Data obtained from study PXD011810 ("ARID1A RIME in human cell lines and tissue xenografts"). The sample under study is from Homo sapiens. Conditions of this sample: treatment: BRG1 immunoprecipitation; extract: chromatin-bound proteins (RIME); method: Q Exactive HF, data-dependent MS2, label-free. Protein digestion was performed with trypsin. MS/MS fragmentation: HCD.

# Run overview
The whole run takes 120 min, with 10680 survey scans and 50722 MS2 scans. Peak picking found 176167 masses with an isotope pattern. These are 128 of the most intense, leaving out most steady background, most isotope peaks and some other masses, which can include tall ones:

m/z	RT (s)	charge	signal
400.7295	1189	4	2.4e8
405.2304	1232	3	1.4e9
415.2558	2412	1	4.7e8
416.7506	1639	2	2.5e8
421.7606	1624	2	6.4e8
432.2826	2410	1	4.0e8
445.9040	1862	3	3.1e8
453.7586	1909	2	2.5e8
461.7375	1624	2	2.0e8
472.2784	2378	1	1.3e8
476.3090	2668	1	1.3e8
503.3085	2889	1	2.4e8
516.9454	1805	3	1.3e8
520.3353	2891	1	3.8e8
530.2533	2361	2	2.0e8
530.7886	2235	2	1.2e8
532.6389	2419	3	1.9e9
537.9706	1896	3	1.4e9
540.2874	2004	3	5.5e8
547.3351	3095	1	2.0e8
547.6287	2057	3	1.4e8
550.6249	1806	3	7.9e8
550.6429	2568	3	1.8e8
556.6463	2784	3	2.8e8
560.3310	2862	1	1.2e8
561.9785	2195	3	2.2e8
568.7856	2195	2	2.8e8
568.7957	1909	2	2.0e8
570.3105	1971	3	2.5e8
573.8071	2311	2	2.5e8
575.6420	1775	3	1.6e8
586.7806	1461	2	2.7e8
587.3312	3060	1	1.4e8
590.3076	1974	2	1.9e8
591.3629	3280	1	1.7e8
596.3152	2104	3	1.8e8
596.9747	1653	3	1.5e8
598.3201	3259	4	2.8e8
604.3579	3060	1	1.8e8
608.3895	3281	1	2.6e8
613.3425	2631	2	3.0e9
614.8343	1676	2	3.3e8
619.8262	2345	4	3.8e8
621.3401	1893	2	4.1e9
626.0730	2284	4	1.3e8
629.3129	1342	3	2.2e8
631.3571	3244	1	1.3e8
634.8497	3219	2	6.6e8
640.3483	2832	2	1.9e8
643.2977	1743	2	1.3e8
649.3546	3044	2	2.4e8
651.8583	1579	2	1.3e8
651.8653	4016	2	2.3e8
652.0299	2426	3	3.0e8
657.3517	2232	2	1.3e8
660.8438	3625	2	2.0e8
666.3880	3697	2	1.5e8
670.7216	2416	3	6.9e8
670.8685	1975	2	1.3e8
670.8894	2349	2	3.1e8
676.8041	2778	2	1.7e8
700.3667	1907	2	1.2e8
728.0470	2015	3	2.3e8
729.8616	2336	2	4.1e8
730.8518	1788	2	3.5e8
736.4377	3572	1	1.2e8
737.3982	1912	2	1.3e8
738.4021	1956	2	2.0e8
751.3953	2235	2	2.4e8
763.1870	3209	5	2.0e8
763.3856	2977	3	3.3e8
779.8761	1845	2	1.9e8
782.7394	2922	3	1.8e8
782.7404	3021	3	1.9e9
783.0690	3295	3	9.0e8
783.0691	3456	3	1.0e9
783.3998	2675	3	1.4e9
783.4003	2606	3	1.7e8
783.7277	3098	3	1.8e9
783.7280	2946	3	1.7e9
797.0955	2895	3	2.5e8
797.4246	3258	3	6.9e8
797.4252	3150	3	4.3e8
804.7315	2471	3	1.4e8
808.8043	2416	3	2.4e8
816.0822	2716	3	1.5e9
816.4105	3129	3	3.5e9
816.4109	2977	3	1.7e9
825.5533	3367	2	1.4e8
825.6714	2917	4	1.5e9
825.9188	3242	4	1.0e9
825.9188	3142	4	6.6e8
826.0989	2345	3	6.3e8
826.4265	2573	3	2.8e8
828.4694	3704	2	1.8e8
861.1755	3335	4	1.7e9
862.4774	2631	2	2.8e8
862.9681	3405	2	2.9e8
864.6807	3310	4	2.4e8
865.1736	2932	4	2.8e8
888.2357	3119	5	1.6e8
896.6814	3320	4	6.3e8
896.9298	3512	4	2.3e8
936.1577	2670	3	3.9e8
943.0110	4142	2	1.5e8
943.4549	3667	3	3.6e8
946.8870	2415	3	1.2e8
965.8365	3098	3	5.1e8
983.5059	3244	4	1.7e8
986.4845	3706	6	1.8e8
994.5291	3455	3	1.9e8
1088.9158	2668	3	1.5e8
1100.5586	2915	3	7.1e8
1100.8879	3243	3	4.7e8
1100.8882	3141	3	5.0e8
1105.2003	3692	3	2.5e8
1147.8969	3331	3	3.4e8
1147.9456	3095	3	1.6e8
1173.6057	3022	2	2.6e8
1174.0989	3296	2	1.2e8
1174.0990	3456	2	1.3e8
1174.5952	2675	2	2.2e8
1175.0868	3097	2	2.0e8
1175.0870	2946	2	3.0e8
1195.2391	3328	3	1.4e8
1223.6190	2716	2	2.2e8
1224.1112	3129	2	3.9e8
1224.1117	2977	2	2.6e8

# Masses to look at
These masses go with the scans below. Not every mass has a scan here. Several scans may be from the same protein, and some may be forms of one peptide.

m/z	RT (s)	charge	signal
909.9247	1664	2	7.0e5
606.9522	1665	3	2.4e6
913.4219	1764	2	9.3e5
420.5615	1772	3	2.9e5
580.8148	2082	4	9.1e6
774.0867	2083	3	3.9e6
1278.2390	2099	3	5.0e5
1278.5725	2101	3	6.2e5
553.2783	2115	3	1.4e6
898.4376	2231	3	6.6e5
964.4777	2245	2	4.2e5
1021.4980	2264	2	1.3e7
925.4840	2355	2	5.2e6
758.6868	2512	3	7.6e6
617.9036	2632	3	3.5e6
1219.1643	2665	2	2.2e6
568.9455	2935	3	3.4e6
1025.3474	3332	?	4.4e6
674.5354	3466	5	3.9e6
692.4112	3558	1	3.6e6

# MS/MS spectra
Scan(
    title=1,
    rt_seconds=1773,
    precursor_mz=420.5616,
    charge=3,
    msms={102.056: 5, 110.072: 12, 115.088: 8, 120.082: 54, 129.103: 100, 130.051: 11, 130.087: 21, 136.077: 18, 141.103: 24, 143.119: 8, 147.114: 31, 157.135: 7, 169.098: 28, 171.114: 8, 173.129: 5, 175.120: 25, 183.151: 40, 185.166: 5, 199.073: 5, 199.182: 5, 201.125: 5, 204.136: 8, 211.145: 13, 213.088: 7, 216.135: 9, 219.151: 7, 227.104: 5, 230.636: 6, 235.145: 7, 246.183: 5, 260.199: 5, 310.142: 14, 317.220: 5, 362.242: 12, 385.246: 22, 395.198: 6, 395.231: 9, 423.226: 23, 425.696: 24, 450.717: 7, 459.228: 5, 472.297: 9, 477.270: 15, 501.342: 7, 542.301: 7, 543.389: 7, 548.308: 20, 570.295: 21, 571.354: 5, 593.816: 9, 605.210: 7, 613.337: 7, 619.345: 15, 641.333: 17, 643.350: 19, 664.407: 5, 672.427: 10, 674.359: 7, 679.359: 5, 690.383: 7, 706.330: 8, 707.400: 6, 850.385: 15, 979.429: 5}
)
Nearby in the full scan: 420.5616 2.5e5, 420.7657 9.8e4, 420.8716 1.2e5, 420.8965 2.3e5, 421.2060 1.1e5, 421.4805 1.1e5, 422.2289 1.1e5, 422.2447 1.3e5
Suggested sequence: PPDIFAAADSKK
Estimated confidence: 99%
Also possible: none
From: AT-rich interactive domain-containing protein 1A (ARID1A, O14497)
Labelled peaks:
  120.08 imm(F)
  129.10 y1-H2O
  130.09 y1-NH3
  147.11 y1
  310.14 b3
  362.24 y3
  395.23 a4
  423.23 b4
  477.27 y4
  542.30 a5
  548.31 y5
  570.30 b5
  613.34 a6
  619.35 y6
  641.33 b6
  690.38 y7

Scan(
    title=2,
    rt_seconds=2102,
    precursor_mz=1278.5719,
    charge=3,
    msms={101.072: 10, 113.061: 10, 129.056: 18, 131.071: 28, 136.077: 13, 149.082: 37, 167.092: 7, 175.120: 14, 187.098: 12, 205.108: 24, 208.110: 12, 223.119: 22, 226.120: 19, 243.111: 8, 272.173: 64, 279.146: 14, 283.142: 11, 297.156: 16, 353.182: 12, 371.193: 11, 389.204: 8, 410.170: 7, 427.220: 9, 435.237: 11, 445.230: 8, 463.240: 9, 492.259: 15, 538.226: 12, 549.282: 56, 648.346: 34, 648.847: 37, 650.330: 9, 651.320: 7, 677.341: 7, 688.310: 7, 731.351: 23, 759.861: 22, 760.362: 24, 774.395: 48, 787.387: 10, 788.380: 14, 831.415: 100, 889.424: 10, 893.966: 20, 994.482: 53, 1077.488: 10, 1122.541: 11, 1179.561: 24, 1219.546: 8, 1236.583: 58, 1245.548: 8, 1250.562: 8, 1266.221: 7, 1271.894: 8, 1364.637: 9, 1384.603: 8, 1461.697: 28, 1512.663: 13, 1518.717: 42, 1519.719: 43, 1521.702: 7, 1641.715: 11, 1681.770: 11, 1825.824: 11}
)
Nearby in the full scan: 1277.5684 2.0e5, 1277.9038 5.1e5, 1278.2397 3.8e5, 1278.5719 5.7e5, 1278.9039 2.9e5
Suggested sequence: QPSGGQIHTGMGSYQQNSM(+15.99)GSYGPQGGQYGPQGGYPR with an M+3 precursor
Estimated confidence: 85%
Also possible: QPSGGQIHTGMGSYQQN(+0.98)SM(+15.99)GSYGPQGGQYGPQGGYPR with an M+2 precursor - 5%
The extra dalton could be deamidation or an isotope peak.
From: AT-rich interactive domain-containing protein 1A (ARID1A, O14497)
Labelled peaks, taking the likeliest candidate:
  101.07 a1
  136.08 imm(Y)
  175.12 y1
  208.11 b2-H2O
  226.12 b2
  243.11 int QN
  272.17 y2
  283.14 int GPQ
  410.17 b5-NH3
  435.24 y3
  492.26 y4
  538.23 b6-NH3
  549.28 y5
  650.33 b7-H2O
  651.32 b7-NH3
  677.34 y6
  731.35 y14 2+
  759.86 y15 2+
  760.36 y15 2+ M+1
  774.40 y7
  787.39 b8-H2O
  788.38 b8-NH3
  831.42 y8
  889.42 b9-NH3
  994.48 y9
  1077.49 b11-NH3
  1122.54 y10
  1179.56 y11
  1219.55 y12-NH3
  1236.58 y12
  1271.89 precursor-NH3 3+
  1364.64 y13
  1384.60 b14-NH3
  1461.70 y14
  1512.66 b15-NH3
  1518.72 y15
  1519.72 y15 M+1
  1641.72 b32 2+
  1681.77 y16
  1825.82 y18

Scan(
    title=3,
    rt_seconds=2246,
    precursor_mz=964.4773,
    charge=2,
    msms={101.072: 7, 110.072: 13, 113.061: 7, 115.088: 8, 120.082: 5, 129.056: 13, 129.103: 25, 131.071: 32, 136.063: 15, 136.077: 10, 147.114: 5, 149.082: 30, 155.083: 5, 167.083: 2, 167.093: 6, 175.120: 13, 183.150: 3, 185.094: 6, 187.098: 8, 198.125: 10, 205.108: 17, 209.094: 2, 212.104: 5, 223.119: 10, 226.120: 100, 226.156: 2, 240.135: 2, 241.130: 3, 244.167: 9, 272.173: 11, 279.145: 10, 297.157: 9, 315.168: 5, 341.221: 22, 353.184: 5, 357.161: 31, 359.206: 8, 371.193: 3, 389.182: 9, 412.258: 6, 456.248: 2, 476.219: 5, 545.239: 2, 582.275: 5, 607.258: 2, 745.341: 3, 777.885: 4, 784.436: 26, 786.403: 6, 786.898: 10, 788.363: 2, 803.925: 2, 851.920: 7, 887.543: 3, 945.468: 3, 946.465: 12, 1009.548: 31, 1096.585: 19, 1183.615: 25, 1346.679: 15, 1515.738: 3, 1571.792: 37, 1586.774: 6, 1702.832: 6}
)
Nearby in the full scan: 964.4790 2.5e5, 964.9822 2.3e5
Suggested sequence: PQMPQYSSPQPGSALSPR
Estimated confidence: 99%
Also possible: none
From: AT-rich interactive domain-containing protein 1A (ARID1A, O14497)
Labelled peaks:
  101.07 imm(Q)
  136.08 imm(Y)
  155.08 int PG
  167.08 int SP-H2O
  175.12 y1
  185.09 int SP
  198.13 a2
  209.09 b2-NH3
  226.12 b2
  272.17 y2
  357.16 b3
  359.21 y3
  389.18 int PQY
  476.22 int PQYS
  582.28 b5
  745.34 b6
  777.89 y15-NH3 2+
  784.44 y8
  786.40 y15 2+
  786.90 y15 2+ M+1
  851.92 y16 2+
  1009.55 y10
  1096.59 y11
  1183.62 y12
  1346.68 y13
  1571.79 y15
  1702.83 y16

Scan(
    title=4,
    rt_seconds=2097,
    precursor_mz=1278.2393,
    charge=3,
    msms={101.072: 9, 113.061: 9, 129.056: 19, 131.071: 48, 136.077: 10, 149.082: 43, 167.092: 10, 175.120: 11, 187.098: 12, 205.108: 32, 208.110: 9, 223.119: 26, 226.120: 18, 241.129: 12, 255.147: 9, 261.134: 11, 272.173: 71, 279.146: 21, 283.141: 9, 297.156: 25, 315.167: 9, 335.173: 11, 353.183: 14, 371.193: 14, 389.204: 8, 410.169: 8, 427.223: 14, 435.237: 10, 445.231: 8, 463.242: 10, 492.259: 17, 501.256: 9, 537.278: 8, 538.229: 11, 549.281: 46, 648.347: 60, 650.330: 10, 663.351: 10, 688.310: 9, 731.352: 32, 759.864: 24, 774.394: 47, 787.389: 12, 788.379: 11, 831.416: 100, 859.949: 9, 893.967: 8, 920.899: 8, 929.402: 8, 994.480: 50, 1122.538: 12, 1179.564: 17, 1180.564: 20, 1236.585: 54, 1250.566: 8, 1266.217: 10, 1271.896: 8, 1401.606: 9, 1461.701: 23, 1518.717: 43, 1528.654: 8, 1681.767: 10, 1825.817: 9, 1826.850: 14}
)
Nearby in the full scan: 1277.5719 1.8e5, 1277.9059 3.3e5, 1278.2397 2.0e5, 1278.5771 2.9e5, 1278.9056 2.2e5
Suggested sequence: QPSGGQIHTGM(+15.99)GSYQQNSMGSYGPQGGQYGPQGGYPR with an M+2 precursor
Estimated confidence: 60%
Also possible: QPSGGQIHTGMGSYQQNSM(+15.99)GSYGPQGGQYGPQGGYPR with an M+2 precursor - 20%
The fragments leave the site open.
From: AT-rich interactive domain-containing protein 1A (ARID1A, O14497), if the peptide is right
Labelled peaks, taking the likeliest candidate:
  101.07 a1
  136.08 imm(Y)
  175.12 y1
  208.11 b2-H2O
  226.12 b2
  255.15 y2-NH3
  272.17 y2
  283.14 int GPQ
  410.17 b5-NH3
  435.24 y3
  492.26 y4
  538.23 b6-NH3
  549.28 y5
  650.33 b7-H2O
  731.35 y14 2+
  759.86 y15 2+
  774.39 y7
  787.39 b8-H2O
  788.38 b8-NH3
  831.42 y8
  929.40 b18-NH3 2+
  994.48 y9
  1122.54 y10
  1179.56 y11
  1180.56 y11 M+1
  1236.59 y12
  1271.90 precursor-NH3 3+
  1461.70 y14
  1518.72 y15
  1528.65 b15-NH3

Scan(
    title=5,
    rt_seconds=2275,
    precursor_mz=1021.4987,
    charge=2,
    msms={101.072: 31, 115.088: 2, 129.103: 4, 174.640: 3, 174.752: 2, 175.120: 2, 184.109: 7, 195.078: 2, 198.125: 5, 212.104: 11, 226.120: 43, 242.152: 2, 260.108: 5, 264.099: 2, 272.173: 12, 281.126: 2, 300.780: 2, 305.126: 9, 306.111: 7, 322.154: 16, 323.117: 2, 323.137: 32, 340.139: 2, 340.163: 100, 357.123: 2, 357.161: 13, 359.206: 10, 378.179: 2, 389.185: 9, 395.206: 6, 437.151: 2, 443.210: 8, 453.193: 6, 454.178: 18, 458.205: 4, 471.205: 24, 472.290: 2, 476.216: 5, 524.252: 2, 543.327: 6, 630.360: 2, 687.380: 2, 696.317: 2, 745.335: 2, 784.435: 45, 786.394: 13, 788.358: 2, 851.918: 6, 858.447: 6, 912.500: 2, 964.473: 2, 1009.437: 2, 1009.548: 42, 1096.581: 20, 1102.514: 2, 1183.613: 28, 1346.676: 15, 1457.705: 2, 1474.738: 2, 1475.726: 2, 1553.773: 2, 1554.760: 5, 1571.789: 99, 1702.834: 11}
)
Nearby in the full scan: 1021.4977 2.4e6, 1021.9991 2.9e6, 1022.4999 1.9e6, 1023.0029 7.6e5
Relative to scan 3, this peptide measures about 114.04 Da heavier. Shared peaks include that scan's y10, y11, y12, y13, y15, y15 2+, y16 and y16 2+. Moved by the same mass: scan 3's b2 to 340.16 (b3 here), b3 to 471.21 (b4 here), b5 to 696.32 (b6 here).
Suggested sequence: NPQMPQYSSPQPGSALSPR
Estimated confidence: 99%
Also possible: none
From: AT-rich interactive domain-containing protein 1A (ARID1A, O14497)
Labelled peaks:
  101.07 imm(Q)
  175.12 y1
  184.11 a2
  195.08 b2-NH3
  198.13 int PQ-CO
  212.10 b2
  226.12 int PQ
  260.11 int QM
  272.17 y2
  322.15 b3-H2O
  323.14 b3-NH3
  340.16 b3
  357.16 int PQM
  359.21 y3
  389.19 int PQY
  443.21 a4
  453.19 b4-H2O
  454.18 b4-NH3
  471.21 b4
  472.29 y4
  476.22 int PQYS
  543.33 y5
  630.36 y6
  687.38 y7
  696.32 b6
  745.34 int PQMPQY
  784.44 y8
  786.39 y15 2+
  851.92 y16 2+
  912.50 y9
  964.47 y18 2+
  1009.55 y10
  1096.58 y11
  1183.61 y12
  1346.68 y13
  1457.71 y14-NH3
  1474.74 y14
  1553.77 y15-H2O
  1554.76 y15-NH3
  1571.79 y15
  1702.83 y16

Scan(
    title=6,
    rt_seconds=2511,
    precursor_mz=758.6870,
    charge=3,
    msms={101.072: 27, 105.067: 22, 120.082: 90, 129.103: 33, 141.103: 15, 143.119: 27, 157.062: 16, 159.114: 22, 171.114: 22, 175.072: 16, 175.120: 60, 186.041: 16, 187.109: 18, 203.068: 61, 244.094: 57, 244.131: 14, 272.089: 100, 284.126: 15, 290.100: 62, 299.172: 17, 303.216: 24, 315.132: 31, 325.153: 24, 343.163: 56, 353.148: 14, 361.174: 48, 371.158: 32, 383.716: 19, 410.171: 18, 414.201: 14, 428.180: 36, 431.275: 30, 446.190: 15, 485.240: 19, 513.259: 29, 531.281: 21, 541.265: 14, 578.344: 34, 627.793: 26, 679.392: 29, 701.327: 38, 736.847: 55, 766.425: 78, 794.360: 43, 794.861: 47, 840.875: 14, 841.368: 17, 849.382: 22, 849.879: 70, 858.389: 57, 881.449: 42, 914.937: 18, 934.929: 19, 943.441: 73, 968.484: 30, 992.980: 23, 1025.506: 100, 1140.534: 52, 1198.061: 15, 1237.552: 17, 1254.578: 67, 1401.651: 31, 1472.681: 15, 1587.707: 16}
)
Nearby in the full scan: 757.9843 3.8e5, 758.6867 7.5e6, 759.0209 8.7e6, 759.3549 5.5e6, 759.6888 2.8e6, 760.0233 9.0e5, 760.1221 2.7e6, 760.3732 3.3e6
Suggested sequence: SN(+0.98)SVGIQDAFNDGSDSTFQKR
Estimated confidence: 85%
Also possible: none
From: AT-rich interactive domain-containing protein 1A (ARID1A, O14497)
Labelled peaks:
  101.07 imm(Q)
  120.08 imm(F)
  143.12 int GI-CO
  159.11 int SV-CO
  171.11 int GI
  175.07 a2
  175.12 y1
  186.04 b2-NH3
  187.11 int SV
  203.07 b2
  244.09 int QD
  244.13 int SVG
  272.09 b3-H2O
  290.10 b3
  299.17 int GIQ
  303.22 y2
  315.13 int QDA
  371.16 b4-H2O
  383.72 y6 2+
  414.20 int GIQD
  428.18 b5-H2O
  431.28 y3
  446.19 b5
  513.26 y9 2+
  541.27 b6-H2O
  578.34 y4
  627.79 y11 2+
  679.39 y5
  701.33 y12 2+
  736.85 y13 2+
  766.43 y6
  794.36 y14 2+
  794.86 y14 2+ M+1
  849.38 y15-H2O 2+
  849.88 y15-NH3 2+
  858.39 y15 2+
  881.45 y7
  914.94 y16 2+
  934.93 y17-NH3 2+
  943.44 y17 2+
  968.48 y8
  992.98 y18 2+
  1025.51 y9
  1140.53 y10
  1237.55 y11-NH3
  1254.58 y11
  1401.65 y12
  1472.68 y13
  1587.71 y14

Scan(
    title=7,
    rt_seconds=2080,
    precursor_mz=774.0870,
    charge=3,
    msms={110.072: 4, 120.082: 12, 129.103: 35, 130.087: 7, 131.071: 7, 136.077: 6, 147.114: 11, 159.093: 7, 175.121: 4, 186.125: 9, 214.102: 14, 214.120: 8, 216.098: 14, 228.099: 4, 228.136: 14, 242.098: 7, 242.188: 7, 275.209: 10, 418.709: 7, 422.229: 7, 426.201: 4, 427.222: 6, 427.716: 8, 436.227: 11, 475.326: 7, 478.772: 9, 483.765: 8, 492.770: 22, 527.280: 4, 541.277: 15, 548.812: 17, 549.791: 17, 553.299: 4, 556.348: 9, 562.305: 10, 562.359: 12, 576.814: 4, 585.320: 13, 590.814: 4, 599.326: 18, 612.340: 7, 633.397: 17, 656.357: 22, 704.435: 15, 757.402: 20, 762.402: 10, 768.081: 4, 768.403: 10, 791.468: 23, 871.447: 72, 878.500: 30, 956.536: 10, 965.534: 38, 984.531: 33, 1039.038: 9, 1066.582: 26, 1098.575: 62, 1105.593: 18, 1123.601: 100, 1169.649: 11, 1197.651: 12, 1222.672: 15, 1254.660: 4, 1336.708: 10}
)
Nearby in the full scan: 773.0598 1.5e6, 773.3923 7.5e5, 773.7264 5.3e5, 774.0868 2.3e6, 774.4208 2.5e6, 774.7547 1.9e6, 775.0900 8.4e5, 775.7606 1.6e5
Suggested sequence: WRELATNLNVGTSSSAASSLKK
Estimated confidence: 90%
Also possible: RWELATNLNVGTSSSAASSLKK - 5%
The order of two neighbouring residues is in doubt.
From: AT-rich interactive domain-containing protein 1A (ARID1A, O14497) (or a close relative)
Labelled peaks, taking the likeliest candidate:
  129.10 y1-H2O
  130.09 y1-NH3
  147.11 y1
  159.09 imm(W)
  186.13 int NV-CO
  214.12 int NV
  216.10 int TN
  228.14 int NL
  242.19 int LK
  275.21 y2
  427.22 b7-H2O 2+
  427.72 b7-NH3 2+
  436.23 b7 2+
  475.33 y4
  483.77 b8-H2O 2+
  492.77 b8 2+
  541.28 b9-NH3 2+
  549.79 b9 2+
  553.30 y12-H2O 2+
  562.31 y12 2+
  562.36 y5
  585.32 b4
  590.81 b10-NH3 2+
  599.33 b10 2+
  633.40 y6
  656.36 b5
  704.44 y7
  757.40 b6
  768.08 precursor-H2O 3+
  768.40 precursor-NH3 3+
  791.47 y8
  871.45 b7
  878.50 y9
  956.54 a8
  965.53 y10
  984.53 b8
  1066.58 y11
  1098.58 b9
  1105.59 y12-H2O
  1123.60 y12
  1169.65 a10
  1197.65 b10
  1222.67 y13
  1254.66 b11
  1336.71 y14

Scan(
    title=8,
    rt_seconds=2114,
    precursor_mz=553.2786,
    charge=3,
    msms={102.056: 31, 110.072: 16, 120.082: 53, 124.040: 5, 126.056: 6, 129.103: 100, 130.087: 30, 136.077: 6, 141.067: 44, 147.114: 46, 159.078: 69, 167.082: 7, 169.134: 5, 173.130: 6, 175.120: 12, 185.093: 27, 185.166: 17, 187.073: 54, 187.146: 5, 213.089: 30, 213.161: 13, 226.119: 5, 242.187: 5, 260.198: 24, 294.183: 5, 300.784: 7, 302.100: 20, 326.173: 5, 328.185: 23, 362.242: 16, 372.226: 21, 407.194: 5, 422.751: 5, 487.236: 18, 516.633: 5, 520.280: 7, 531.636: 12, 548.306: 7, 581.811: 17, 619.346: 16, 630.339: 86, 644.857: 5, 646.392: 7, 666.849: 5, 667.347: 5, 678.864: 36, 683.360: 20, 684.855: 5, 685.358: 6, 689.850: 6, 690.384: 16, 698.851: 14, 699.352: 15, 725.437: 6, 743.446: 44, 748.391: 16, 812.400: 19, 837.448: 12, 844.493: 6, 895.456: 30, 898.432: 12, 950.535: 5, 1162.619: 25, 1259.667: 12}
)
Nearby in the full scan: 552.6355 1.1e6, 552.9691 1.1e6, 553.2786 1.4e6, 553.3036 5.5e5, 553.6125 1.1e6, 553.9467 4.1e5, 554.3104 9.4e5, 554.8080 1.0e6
Relative to scan 1, this peptide measures about 398.15 Da heavier. Shared peaks include that scan's y1, y3, y5, y6 and y7.
Suggested sequence: GEDPPPDIFAAADSKK
Estimated confidence: 99%
Also possible: none
From: AT-rich interactive domain-containing protein 1A (ARID1A, O14497)
Labelled peaks:
  102.06 imm(E)
  120.08 imm(F)
  129.10 y1-H2O
  130.09 y1-NH3
  147.11 y1
  159.08 a2
  185.09 int DP-CO
  187.07 b2
  213.09 int DP
  302.10 b3
  326.17 int PDI
  362.24 y3
  407.19 int DPPP
  520.28 int PPPDI
  548.31 y5
  581.81 y11 2+
  619.35 y6
  630.34 y12 2+
  667.35 int PPPDIF
  678.86 y13 2+
  690.38 y7
  837.45 y8
  950.54 y9
  1162.62 y11
  1259.67 y12

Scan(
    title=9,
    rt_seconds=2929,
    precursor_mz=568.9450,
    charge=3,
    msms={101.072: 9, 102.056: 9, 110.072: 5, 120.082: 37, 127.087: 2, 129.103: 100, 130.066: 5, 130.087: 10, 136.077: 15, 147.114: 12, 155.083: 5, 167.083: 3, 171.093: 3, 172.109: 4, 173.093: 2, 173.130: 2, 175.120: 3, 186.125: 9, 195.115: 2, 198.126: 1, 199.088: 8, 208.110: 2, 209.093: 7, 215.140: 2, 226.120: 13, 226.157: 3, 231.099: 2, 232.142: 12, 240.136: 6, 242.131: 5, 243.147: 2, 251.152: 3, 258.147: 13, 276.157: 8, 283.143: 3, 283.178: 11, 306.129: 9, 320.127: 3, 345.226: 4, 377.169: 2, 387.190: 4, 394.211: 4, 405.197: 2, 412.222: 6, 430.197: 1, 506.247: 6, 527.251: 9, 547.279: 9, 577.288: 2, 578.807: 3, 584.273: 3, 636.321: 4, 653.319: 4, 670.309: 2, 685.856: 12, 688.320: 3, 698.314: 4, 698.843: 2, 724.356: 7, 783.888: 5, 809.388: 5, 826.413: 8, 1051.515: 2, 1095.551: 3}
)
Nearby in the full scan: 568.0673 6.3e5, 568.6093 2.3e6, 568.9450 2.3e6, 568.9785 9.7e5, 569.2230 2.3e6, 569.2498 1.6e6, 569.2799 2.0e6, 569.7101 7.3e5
Suggested sequence: M(+15.99)WVDRYLAFTEEK with an M+1 precursor
Estimated confidence: 95%
Also possible: none
From: AT-rich interactive domain-containing protein 1A (ARID1A, O14497)
Labelled peaks:
  102.06 imm(E)
  120.08 imm(F)
  129.10 y1-H2O
  130.09 y1-NH3
  136.08 imm(Y)
  147.11 y1
  258.15 y2-H2O
  276.16 y2
  306.13 a2
  387.19 y3-H2O
  405.20 y3
  506.25 y4
  547.28 precursor-CH4SO 3+
  578.81 y9 2+
  636.32 y10 2+
  653.32 y5
  685.86 y11 2+
  724.36 y6
  1051.52 b8

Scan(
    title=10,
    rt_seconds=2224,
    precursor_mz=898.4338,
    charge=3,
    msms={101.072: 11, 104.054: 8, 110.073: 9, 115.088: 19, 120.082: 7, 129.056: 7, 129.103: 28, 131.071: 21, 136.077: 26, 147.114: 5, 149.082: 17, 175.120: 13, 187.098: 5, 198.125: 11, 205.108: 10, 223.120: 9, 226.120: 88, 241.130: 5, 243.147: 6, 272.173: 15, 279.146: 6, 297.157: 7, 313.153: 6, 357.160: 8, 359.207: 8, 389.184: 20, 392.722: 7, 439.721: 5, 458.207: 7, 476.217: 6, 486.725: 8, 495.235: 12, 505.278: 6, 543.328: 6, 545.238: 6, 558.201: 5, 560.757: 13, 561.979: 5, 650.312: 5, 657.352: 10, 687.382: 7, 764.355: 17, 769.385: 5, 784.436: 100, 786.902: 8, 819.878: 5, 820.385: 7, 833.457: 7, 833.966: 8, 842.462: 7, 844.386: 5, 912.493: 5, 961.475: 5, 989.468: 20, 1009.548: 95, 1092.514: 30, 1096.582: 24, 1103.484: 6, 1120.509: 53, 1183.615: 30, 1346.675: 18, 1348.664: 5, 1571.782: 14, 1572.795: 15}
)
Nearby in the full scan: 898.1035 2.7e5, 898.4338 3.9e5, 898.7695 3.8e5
Against scan 5, the neutral mass is about 651.30 Da heavier. Shared peaks include that scan's y7, y8, y9, y10, y11, y12, y13 and y15.
Suggested sequence: GYMQRNPQM(+15.99)PQYSSPQPGSALSPR
Estimated confidence: 60%
Also possible: GYM(+15.99)QRNPQMPQYSSPQPGSALSPR - 35%
The fragments leave the site open.
From: AT-rich interactive domain-containing protein 1A (ARID1A, O14497)
Labelled peaks, taking the likeliest candidate:
  101.07 imm(Q)
  104.05 imm(M)
  136.08 imm(Y)
  175.12 y1
  272.17 y2
  313.15 int SPQ
  359.21 y3
  389.18 int PQY
  392.72 y8 2+
  476.22 int PQYS
  505.28 y10 2+
  543.33 y5
  687.38 y7
  784.44 y8
  912.49 y9
  1009.55 y10
  1096.58 y11
  1183.62 y12
  1346.68 y13
  1571.78 y15
  1572.80 y15 M+1

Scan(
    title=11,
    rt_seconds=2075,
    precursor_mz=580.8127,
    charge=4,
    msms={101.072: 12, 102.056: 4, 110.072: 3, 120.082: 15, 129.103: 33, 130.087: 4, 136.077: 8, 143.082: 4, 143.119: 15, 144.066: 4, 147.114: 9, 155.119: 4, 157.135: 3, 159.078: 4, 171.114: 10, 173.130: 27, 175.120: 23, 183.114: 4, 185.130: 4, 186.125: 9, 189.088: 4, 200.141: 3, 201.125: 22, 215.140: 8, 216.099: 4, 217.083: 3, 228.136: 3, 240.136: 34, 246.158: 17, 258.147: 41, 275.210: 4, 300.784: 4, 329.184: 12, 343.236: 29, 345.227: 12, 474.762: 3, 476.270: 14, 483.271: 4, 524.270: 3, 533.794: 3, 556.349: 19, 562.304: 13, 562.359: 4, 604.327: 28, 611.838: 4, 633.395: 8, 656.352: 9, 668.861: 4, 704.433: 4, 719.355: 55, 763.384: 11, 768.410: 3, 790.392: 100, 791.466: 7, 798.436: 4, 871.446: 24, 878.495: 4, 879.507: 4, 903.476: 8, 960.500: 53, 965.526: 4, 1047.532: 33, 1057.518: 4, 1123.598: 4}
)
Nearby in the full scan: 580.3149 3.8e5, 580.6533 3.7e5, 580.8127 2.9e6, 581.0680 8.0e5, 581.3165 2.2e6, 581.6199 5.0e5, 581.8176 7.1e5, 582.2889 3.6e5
Same neutral mass as scan 7, in a different charge state and at about the same time. Shared peaks include scan 7's y5, y6, y7, y8, y9, y10, y12 and y12 2+.
Suggested sequence: WRELATNLNVGTSSSAASSLKK
Estimated confidence: 90%
Also possible: none
From: AT-rich interactive domain-containing protein 1A (ARID1A, O14497) (or a close relative)
Labelled peaks:
  102.06 imm(E)
  129.10 y1-H2O
  130.09 y1-NH3
  147.11 y1
  275.21 y2
  483.27 y10 2+
  533.79 y11 2+
  562.30 y12 2+
  562.36 y5
  611.84 y13 2+
  633.40 y6
  656.35 b5
  668.86 y14 2+
  704.43 y7
  791.47 y8
  871.45 b7
  878.50 y9
  965.53 y10
  1123.60 y12

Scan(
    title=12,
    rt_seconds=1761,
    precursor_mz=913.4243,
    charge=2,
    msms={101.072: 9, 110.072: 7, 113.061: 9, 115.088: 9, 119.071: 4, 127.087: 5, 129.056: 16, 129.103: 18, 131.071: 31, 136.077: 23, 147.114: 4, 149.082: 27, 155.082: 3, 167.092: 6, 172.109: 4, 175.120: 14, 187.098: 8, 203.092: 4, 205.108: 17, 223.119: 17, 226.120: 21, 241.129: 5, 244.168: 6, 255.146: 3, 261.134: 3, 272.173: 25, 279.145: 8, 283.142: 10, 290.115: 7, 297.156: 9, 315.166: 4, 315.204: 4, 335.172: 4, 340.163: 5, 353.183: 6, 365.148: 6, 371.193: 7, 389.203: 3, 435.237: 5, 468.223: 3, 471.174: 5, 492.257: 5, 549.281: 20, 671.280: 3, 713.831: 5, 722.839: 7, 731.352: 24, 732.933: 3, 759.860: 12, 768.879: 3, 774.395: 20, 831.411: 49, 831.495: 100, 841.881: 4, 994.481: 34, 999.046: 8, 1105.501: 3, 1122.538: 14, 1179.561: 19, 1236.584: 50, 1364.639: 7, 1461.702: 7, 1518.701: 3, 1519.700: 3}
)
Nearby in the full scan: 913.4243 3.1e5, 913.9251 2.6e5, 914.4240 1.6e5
Suggested sequence: GSYGPQGGQYGPQGGYPR
Estimated confidence: 99%
Also possible: none
From: AT-rich interactive domain-containing protein 1A (ARID1A, O14497)
Labelled peaks:
  101.07 imm(Q)
  127.09 int GP-CO
  136.08 imm(Y)
  155.08 int GP
  175.12 y1
  226.12 int PQ
  255.15 y2-NH3
  272.17 y2
  283.14 int GPQ
  290.12 b3-H2O
  340.16 int GPQG
  365.15 b4
  435.24 y3
  468.22 int PQGGQ
  492.26 y4
  549.28 y5
  722.84 y14-NH3 2+
  731.35 y14 2+
  759.86 y15 2+
  774.40 y7
  831.41 y8
  994.48 y9
  1122.54 y10
  1179.56 y11
  1236.58 y12
  1364.64 y13
  1461.70 y14

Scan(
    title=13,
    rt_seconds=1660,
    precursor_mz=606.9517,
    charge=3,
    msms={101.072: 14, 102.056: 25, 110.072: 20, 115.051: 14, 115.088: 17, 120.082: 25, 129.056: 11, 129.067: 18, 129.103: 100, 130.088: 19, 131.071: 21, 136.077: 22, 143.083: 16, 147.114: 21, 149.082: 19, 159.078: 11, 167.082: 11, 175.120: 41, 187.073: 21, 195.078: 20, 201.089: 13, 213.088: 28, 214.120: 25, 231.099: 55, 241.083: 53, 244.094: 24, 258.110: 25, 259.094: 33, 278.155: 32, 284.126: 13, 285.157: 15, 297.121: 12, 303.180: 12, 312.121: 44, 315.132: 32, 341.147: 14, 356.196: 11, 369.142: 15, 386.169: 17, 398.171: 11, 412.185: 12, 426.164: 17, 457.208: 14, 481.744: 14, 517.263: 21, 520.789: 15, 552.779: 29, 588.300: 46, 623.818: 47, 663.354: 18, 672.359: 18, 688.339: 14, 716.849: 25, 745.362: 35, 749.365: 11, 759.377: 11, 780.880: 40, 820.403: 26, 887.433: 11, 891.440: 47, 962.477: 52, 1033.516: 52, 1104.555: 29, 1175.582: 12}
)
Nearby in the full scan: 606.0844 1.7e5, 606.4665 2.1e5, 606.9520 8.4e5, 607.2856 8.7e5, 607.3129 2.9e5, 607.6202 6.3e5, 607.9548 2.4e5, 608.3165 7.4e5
Suggested sequence: EEAGGEAAAAAAAERGEMK
Estimated confidence: 99%
Also possible: none
From: AT-rich interactive domain-containing protein 1A (ARID1A, O14497)
Labelled peaks:
  101.07 int AG-CO
  102.06 a1
  115.05 int GG
  115.09 int AA-CO
  129.07 int AG
  129.10 y1-H2O
  130.09 y1-NH3
  143.08 int AA
  147.11 y1
  159.08 int GE-CO
  187.07 int GE
  201.09 int EA
  214.12 int AAA
  231.10 a2
  241.08 b2-H2O
  244.09 int GGE
  258.11 int EAG
  259.09 b2
  278.16 y2
  285.16 int AAAA
  312.12 b3-H2O
  315.13 int EAGG
  369.14 b4-H2O
  426.16 b5-H2O
  481.74 y9 2+
  517.26 y10 2+
  552.78 y11 2+
  588.30 y12 2+
  623.82 y13 2+
  688.34 y14 2+
  716.85 y15 2+
  745.36 y16 2+
  749.37 y6
  780.88 y17 2+
  820.40 y7
  891.44 y8
  962.48 y9
  1033.52 y10
  1104.56 y11
  1175.58 y12

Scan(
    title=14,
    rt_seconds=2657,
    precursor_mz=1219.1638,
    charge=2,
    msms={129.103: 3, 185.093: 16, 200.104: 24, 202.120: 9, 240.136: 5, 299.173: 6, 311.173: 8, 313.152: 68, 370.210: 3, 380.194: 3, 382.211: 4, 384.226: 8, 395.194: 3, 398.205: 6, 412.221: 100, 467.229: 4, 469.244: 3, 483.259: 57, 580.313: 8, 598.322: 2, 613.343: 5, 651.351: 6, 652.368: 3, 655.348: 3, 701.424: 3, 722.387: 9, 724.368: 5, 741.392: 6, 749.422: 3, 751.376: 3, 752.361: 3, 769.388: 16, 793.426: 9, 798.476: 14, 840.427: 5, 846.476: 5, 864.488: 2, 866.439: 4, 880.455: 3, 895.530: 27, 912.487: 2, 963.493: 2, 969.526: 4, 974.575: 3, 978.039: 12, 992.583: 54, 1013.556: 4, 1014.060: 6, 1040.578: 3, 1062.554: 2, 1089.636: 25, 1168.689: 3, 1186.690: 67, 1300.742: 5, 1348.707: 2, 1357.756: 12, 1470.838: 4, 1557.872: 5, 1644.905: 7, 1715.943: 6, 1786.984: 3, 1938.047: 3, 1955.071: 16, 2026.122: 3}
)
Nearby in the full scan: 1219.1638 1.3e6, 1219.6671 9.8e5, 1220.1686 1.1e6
Suggested sequence: (+42.01)-AAQVAPAAASSLGNPPPPPPSELKK
Estimated confidence: 99%
Also possible: none
From: AT-rich interactive domain-containing protein 1A (ARID1A, O14497)
Labelled peaks:
  129.10 y1-H2O
  185.09 b2
  200.10 int AQ
  240.14 int APA
  299.17 int AQV
  311.17 int APAA
  313.15 b3
  370.21 int AQVA
  382.21 int LGNP
  384.23 a4
  395.19 b4-NH3
  398.21 int PAAAS
  412.22 b4
  483.26 b5
  580.31 b6
  651.35 b7
  652.37 int PPSELK
  701.42 y6
  722.39 b8
  793.43 b9
  798.48 y7
  880.46 b10
  895.53 y8
  969.53 y20-NH3 2+
  974.58 y9-H2O
  978.04 y20 2+
  992.58 y9
  1013.56 y21 2+
  1014.06 y21 2+ M+1
  1089.64 y10
  1168.69 y11-H2O
  1186.69 y11
  1300.74 y12
  1357.76 y13
  1470.84 y14
  1557.87 y15
  1644.91 y16
  1715.94 y17
  1786.98 y18
  1938.05 y20-NH3
  1955.07 y20
  2026.12 y21

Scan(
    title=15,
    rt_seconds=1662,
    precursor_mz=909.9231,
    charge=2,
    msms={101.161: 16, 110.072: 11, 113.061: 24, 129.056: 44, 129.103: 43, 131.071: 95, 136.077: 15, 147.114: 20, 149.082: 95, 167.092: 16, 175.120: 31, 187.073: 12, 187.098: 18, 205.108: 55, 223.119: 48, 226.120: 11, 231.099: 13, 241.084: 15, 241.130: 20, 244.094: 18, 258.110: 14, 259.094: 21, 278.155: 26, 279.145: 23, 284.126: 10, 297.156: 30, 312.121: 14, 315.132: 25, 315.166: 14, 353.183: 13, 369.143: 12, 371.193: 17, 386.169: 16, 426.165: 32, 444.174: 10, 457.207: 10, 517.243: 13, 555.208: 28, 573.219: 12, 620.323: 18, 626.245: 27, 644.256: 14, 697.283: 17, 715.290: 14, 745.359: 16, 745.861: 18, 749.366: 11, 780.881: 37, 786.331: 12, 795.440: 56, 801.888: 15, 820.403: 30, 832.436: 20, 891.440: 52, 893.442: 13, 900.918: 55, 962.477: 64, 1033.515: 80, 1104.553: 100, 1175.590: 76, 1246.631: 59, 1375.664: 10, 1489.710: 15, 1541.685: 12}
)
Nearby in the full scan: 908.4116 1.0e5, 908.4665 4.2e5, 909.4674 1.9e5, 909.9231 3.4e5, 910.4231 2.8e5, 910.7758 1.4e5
The same neutral mass as scan 13, in a different charge state and at about the same time. The peaks in common include that scan's y7, y8, y9, y10, y11, y12, y16 2+ and y17 2+.
Suggested sequence: EEAGGEAAAAAAAERGEMK
Estimated confidence: 99%
Also possible: none
From: AT-rich interactive domain-containing protein 1A (ARID1A, O14497)
Labelled peaks:
  129.10 y1-H2O
  147.11 y1
  187.07 int GE
  231.10 a2
  241.08 b2-H2O
  244.09 int GGE
  258.11 int EAG
  259.09 b2
  278.16 y2
  312.12 b3-H2O
  315.13 int EAGG
  369.14 b4-H2O
  426.17 b5-H2O
  444.17 b5
  555.21 b6-H2O
  573.22 b6
  620.32 y5
  626.25 b7-H2O
  644.26 b7
  697.28 b8-H2O
  715.29 b8
  745.36 y16 2+
  745.86 y16 2+ M+1
  749.37 y6
  780.88 y17 2+
  786.33 b9
  820.40 y7
  891.44 y8
  900.92 precursor-H2O 2+
  962.48 y9
  1033.52 y10
  1104.55 y11
  1175.59 y12
  1246.63 y13
  1375.66 y14
  1489.71 y16
  1541.69 b17

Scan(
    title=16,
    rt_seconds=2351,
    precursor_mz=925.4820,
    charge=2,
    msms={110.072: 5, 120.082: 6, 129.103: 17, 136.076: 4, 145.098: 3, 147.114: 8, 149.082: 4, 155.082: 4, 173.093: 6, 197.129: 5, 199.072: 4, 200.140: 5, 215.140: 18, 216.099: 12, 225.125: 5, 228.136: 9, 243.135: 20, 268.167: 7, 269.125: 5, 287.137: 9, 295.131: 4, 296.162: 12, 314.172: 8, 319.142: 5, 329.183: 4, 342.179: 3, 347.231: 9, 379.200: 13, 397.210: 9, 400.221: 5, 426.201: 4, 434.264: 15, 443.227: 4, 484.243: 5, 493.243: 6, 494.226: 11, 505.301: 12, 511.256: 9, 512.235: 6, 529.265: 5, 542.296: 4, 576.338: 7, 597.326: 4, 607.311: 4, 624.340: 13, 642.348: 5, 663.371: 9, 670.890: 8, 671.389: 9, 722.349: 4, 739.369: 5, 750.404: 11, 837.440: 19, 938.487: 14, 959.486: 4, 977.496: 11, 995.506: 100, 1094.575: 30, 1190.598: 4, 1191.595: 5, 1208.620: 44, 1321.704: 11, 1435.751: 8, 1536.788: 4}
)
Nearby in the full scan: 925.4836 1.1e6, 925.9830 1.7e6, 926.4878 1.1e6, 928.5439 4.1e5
Suggested sequence: ELATNLNVGTSSSAASSLK
Estimated confidence: 99%
Also possible: none
From: AT-rich interactive domain-containing protein 1A (ARID1A, O14497) (or a close relative)
Labelled peaks:
  129.10 y1-H2O
  145.10 int AT-CO
  147.11 y1
  155.08 int AT-H2O
  173.09 int AT
  200.14 int NL-CO
  215.14 a2
  216.10 int TN
  225.13 b2-H2O
  228.14 int NL
  243.14 b2
  269.13 int ATN-H2O
  287.14 int ATN
  296.16 b3-H2O
  314.17 b3
  329.18 int TNL
  342.18 int NLN
  347.23 y3
  397.21 b4-H2O
  400.22 int LATN
  434.26 y4
  443.23 int TNLN
  505.30 y5
  511.26 b5-H2O
  512.24 b5-NH3
  529.27 b5
  576.34 y6
  624.34 b6-H2O
  642.35 b6
  663.37 y7
  739.37 b7-NH3
  750.40 y8
  837.44 y9
  938.49 y10
  977.50 y11-H2O
  995.51 y11
  1094.58 y12
  1190.60 y13-H2O
  1191.60 y13-NH3
  1208.62 y13
  1321.70 y14
  1435.75 y15
  1536.79 y16

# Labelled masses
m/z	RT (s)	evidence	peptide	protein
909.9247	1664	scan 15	EEAGGEAAAAAAAERGEMK	ARID1A
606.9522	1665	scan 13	EEAGGEAAAAAAAERGEMK	ARID1A
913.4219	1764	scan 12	GSYGPQGGQYGPQGGYPR	ARID1A
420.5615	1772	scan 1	PPDIFAAADSKK	ARID1A
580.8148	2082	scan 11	WRELATNLNVGTSSSAASSLKK	ARID1A (or a close relative)
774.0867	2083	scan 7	WRELATNLNVGTSSSAASSLKK	ARID1A (or a close relative)
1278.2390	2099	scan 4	QPSGGQIHTGM(+15.99)GSYQQNSMGSYGPQGGQYGPQGGYPR with an M+2 precursor (uncertain)	ARID1A, if the peptide is right
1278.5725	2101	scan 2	QPSGGQIHTGMGSYQQNSM(+15.99)GSYGPQGGQYGPQGGYPR with an M+3 precursor	ARID1A
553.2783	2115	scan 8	GEDPPPDIFAAADSKK	ARID1A
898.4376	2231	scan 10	GYMQRNPQM(+15.99)PQYSSPQPGSALSPR (site uncertain)	ARID1A
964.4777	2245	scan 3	PQMPQYSSPQPGSALSPR	ARID1A
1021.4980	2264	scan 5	NPQMPQYSSPQPGSALSPR	ARID1A
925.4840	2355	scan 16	ELATNLNVGTSSSAASSLK	ARID1A (or a close relative)
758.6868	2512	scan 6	SN(+0.98)SVGIQDAFNDGSDSTFQKR	ARID1A
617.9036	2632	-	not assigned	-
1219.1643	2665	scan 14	(+42.01)-AAQVAPAAASSLGNPPPPPPSELKK	ARID1A
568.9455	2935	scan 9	M(+15.99)WVDRYLAFTEEK with an M+1 precursor	ARID1A
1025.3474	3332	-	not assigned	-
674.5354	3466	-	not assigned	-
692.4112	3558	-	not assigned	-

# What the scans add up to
- Scans 1, 2, 3, 5, 6, 7, 8, 9, 10, 11, 12, 13, 14, 15 and 16: 13 peptides of AT-rich interactive domain-containing protein 1A (ARID1A, O14497). These scans cover residues 2-26, 33-51, 751-811, 1022-1034, 1073-1094, 1110-1125 and 1182-1202 of its 2285 residues. 2 of the peptides could also come from a close relative. Scan 4 may belong here too.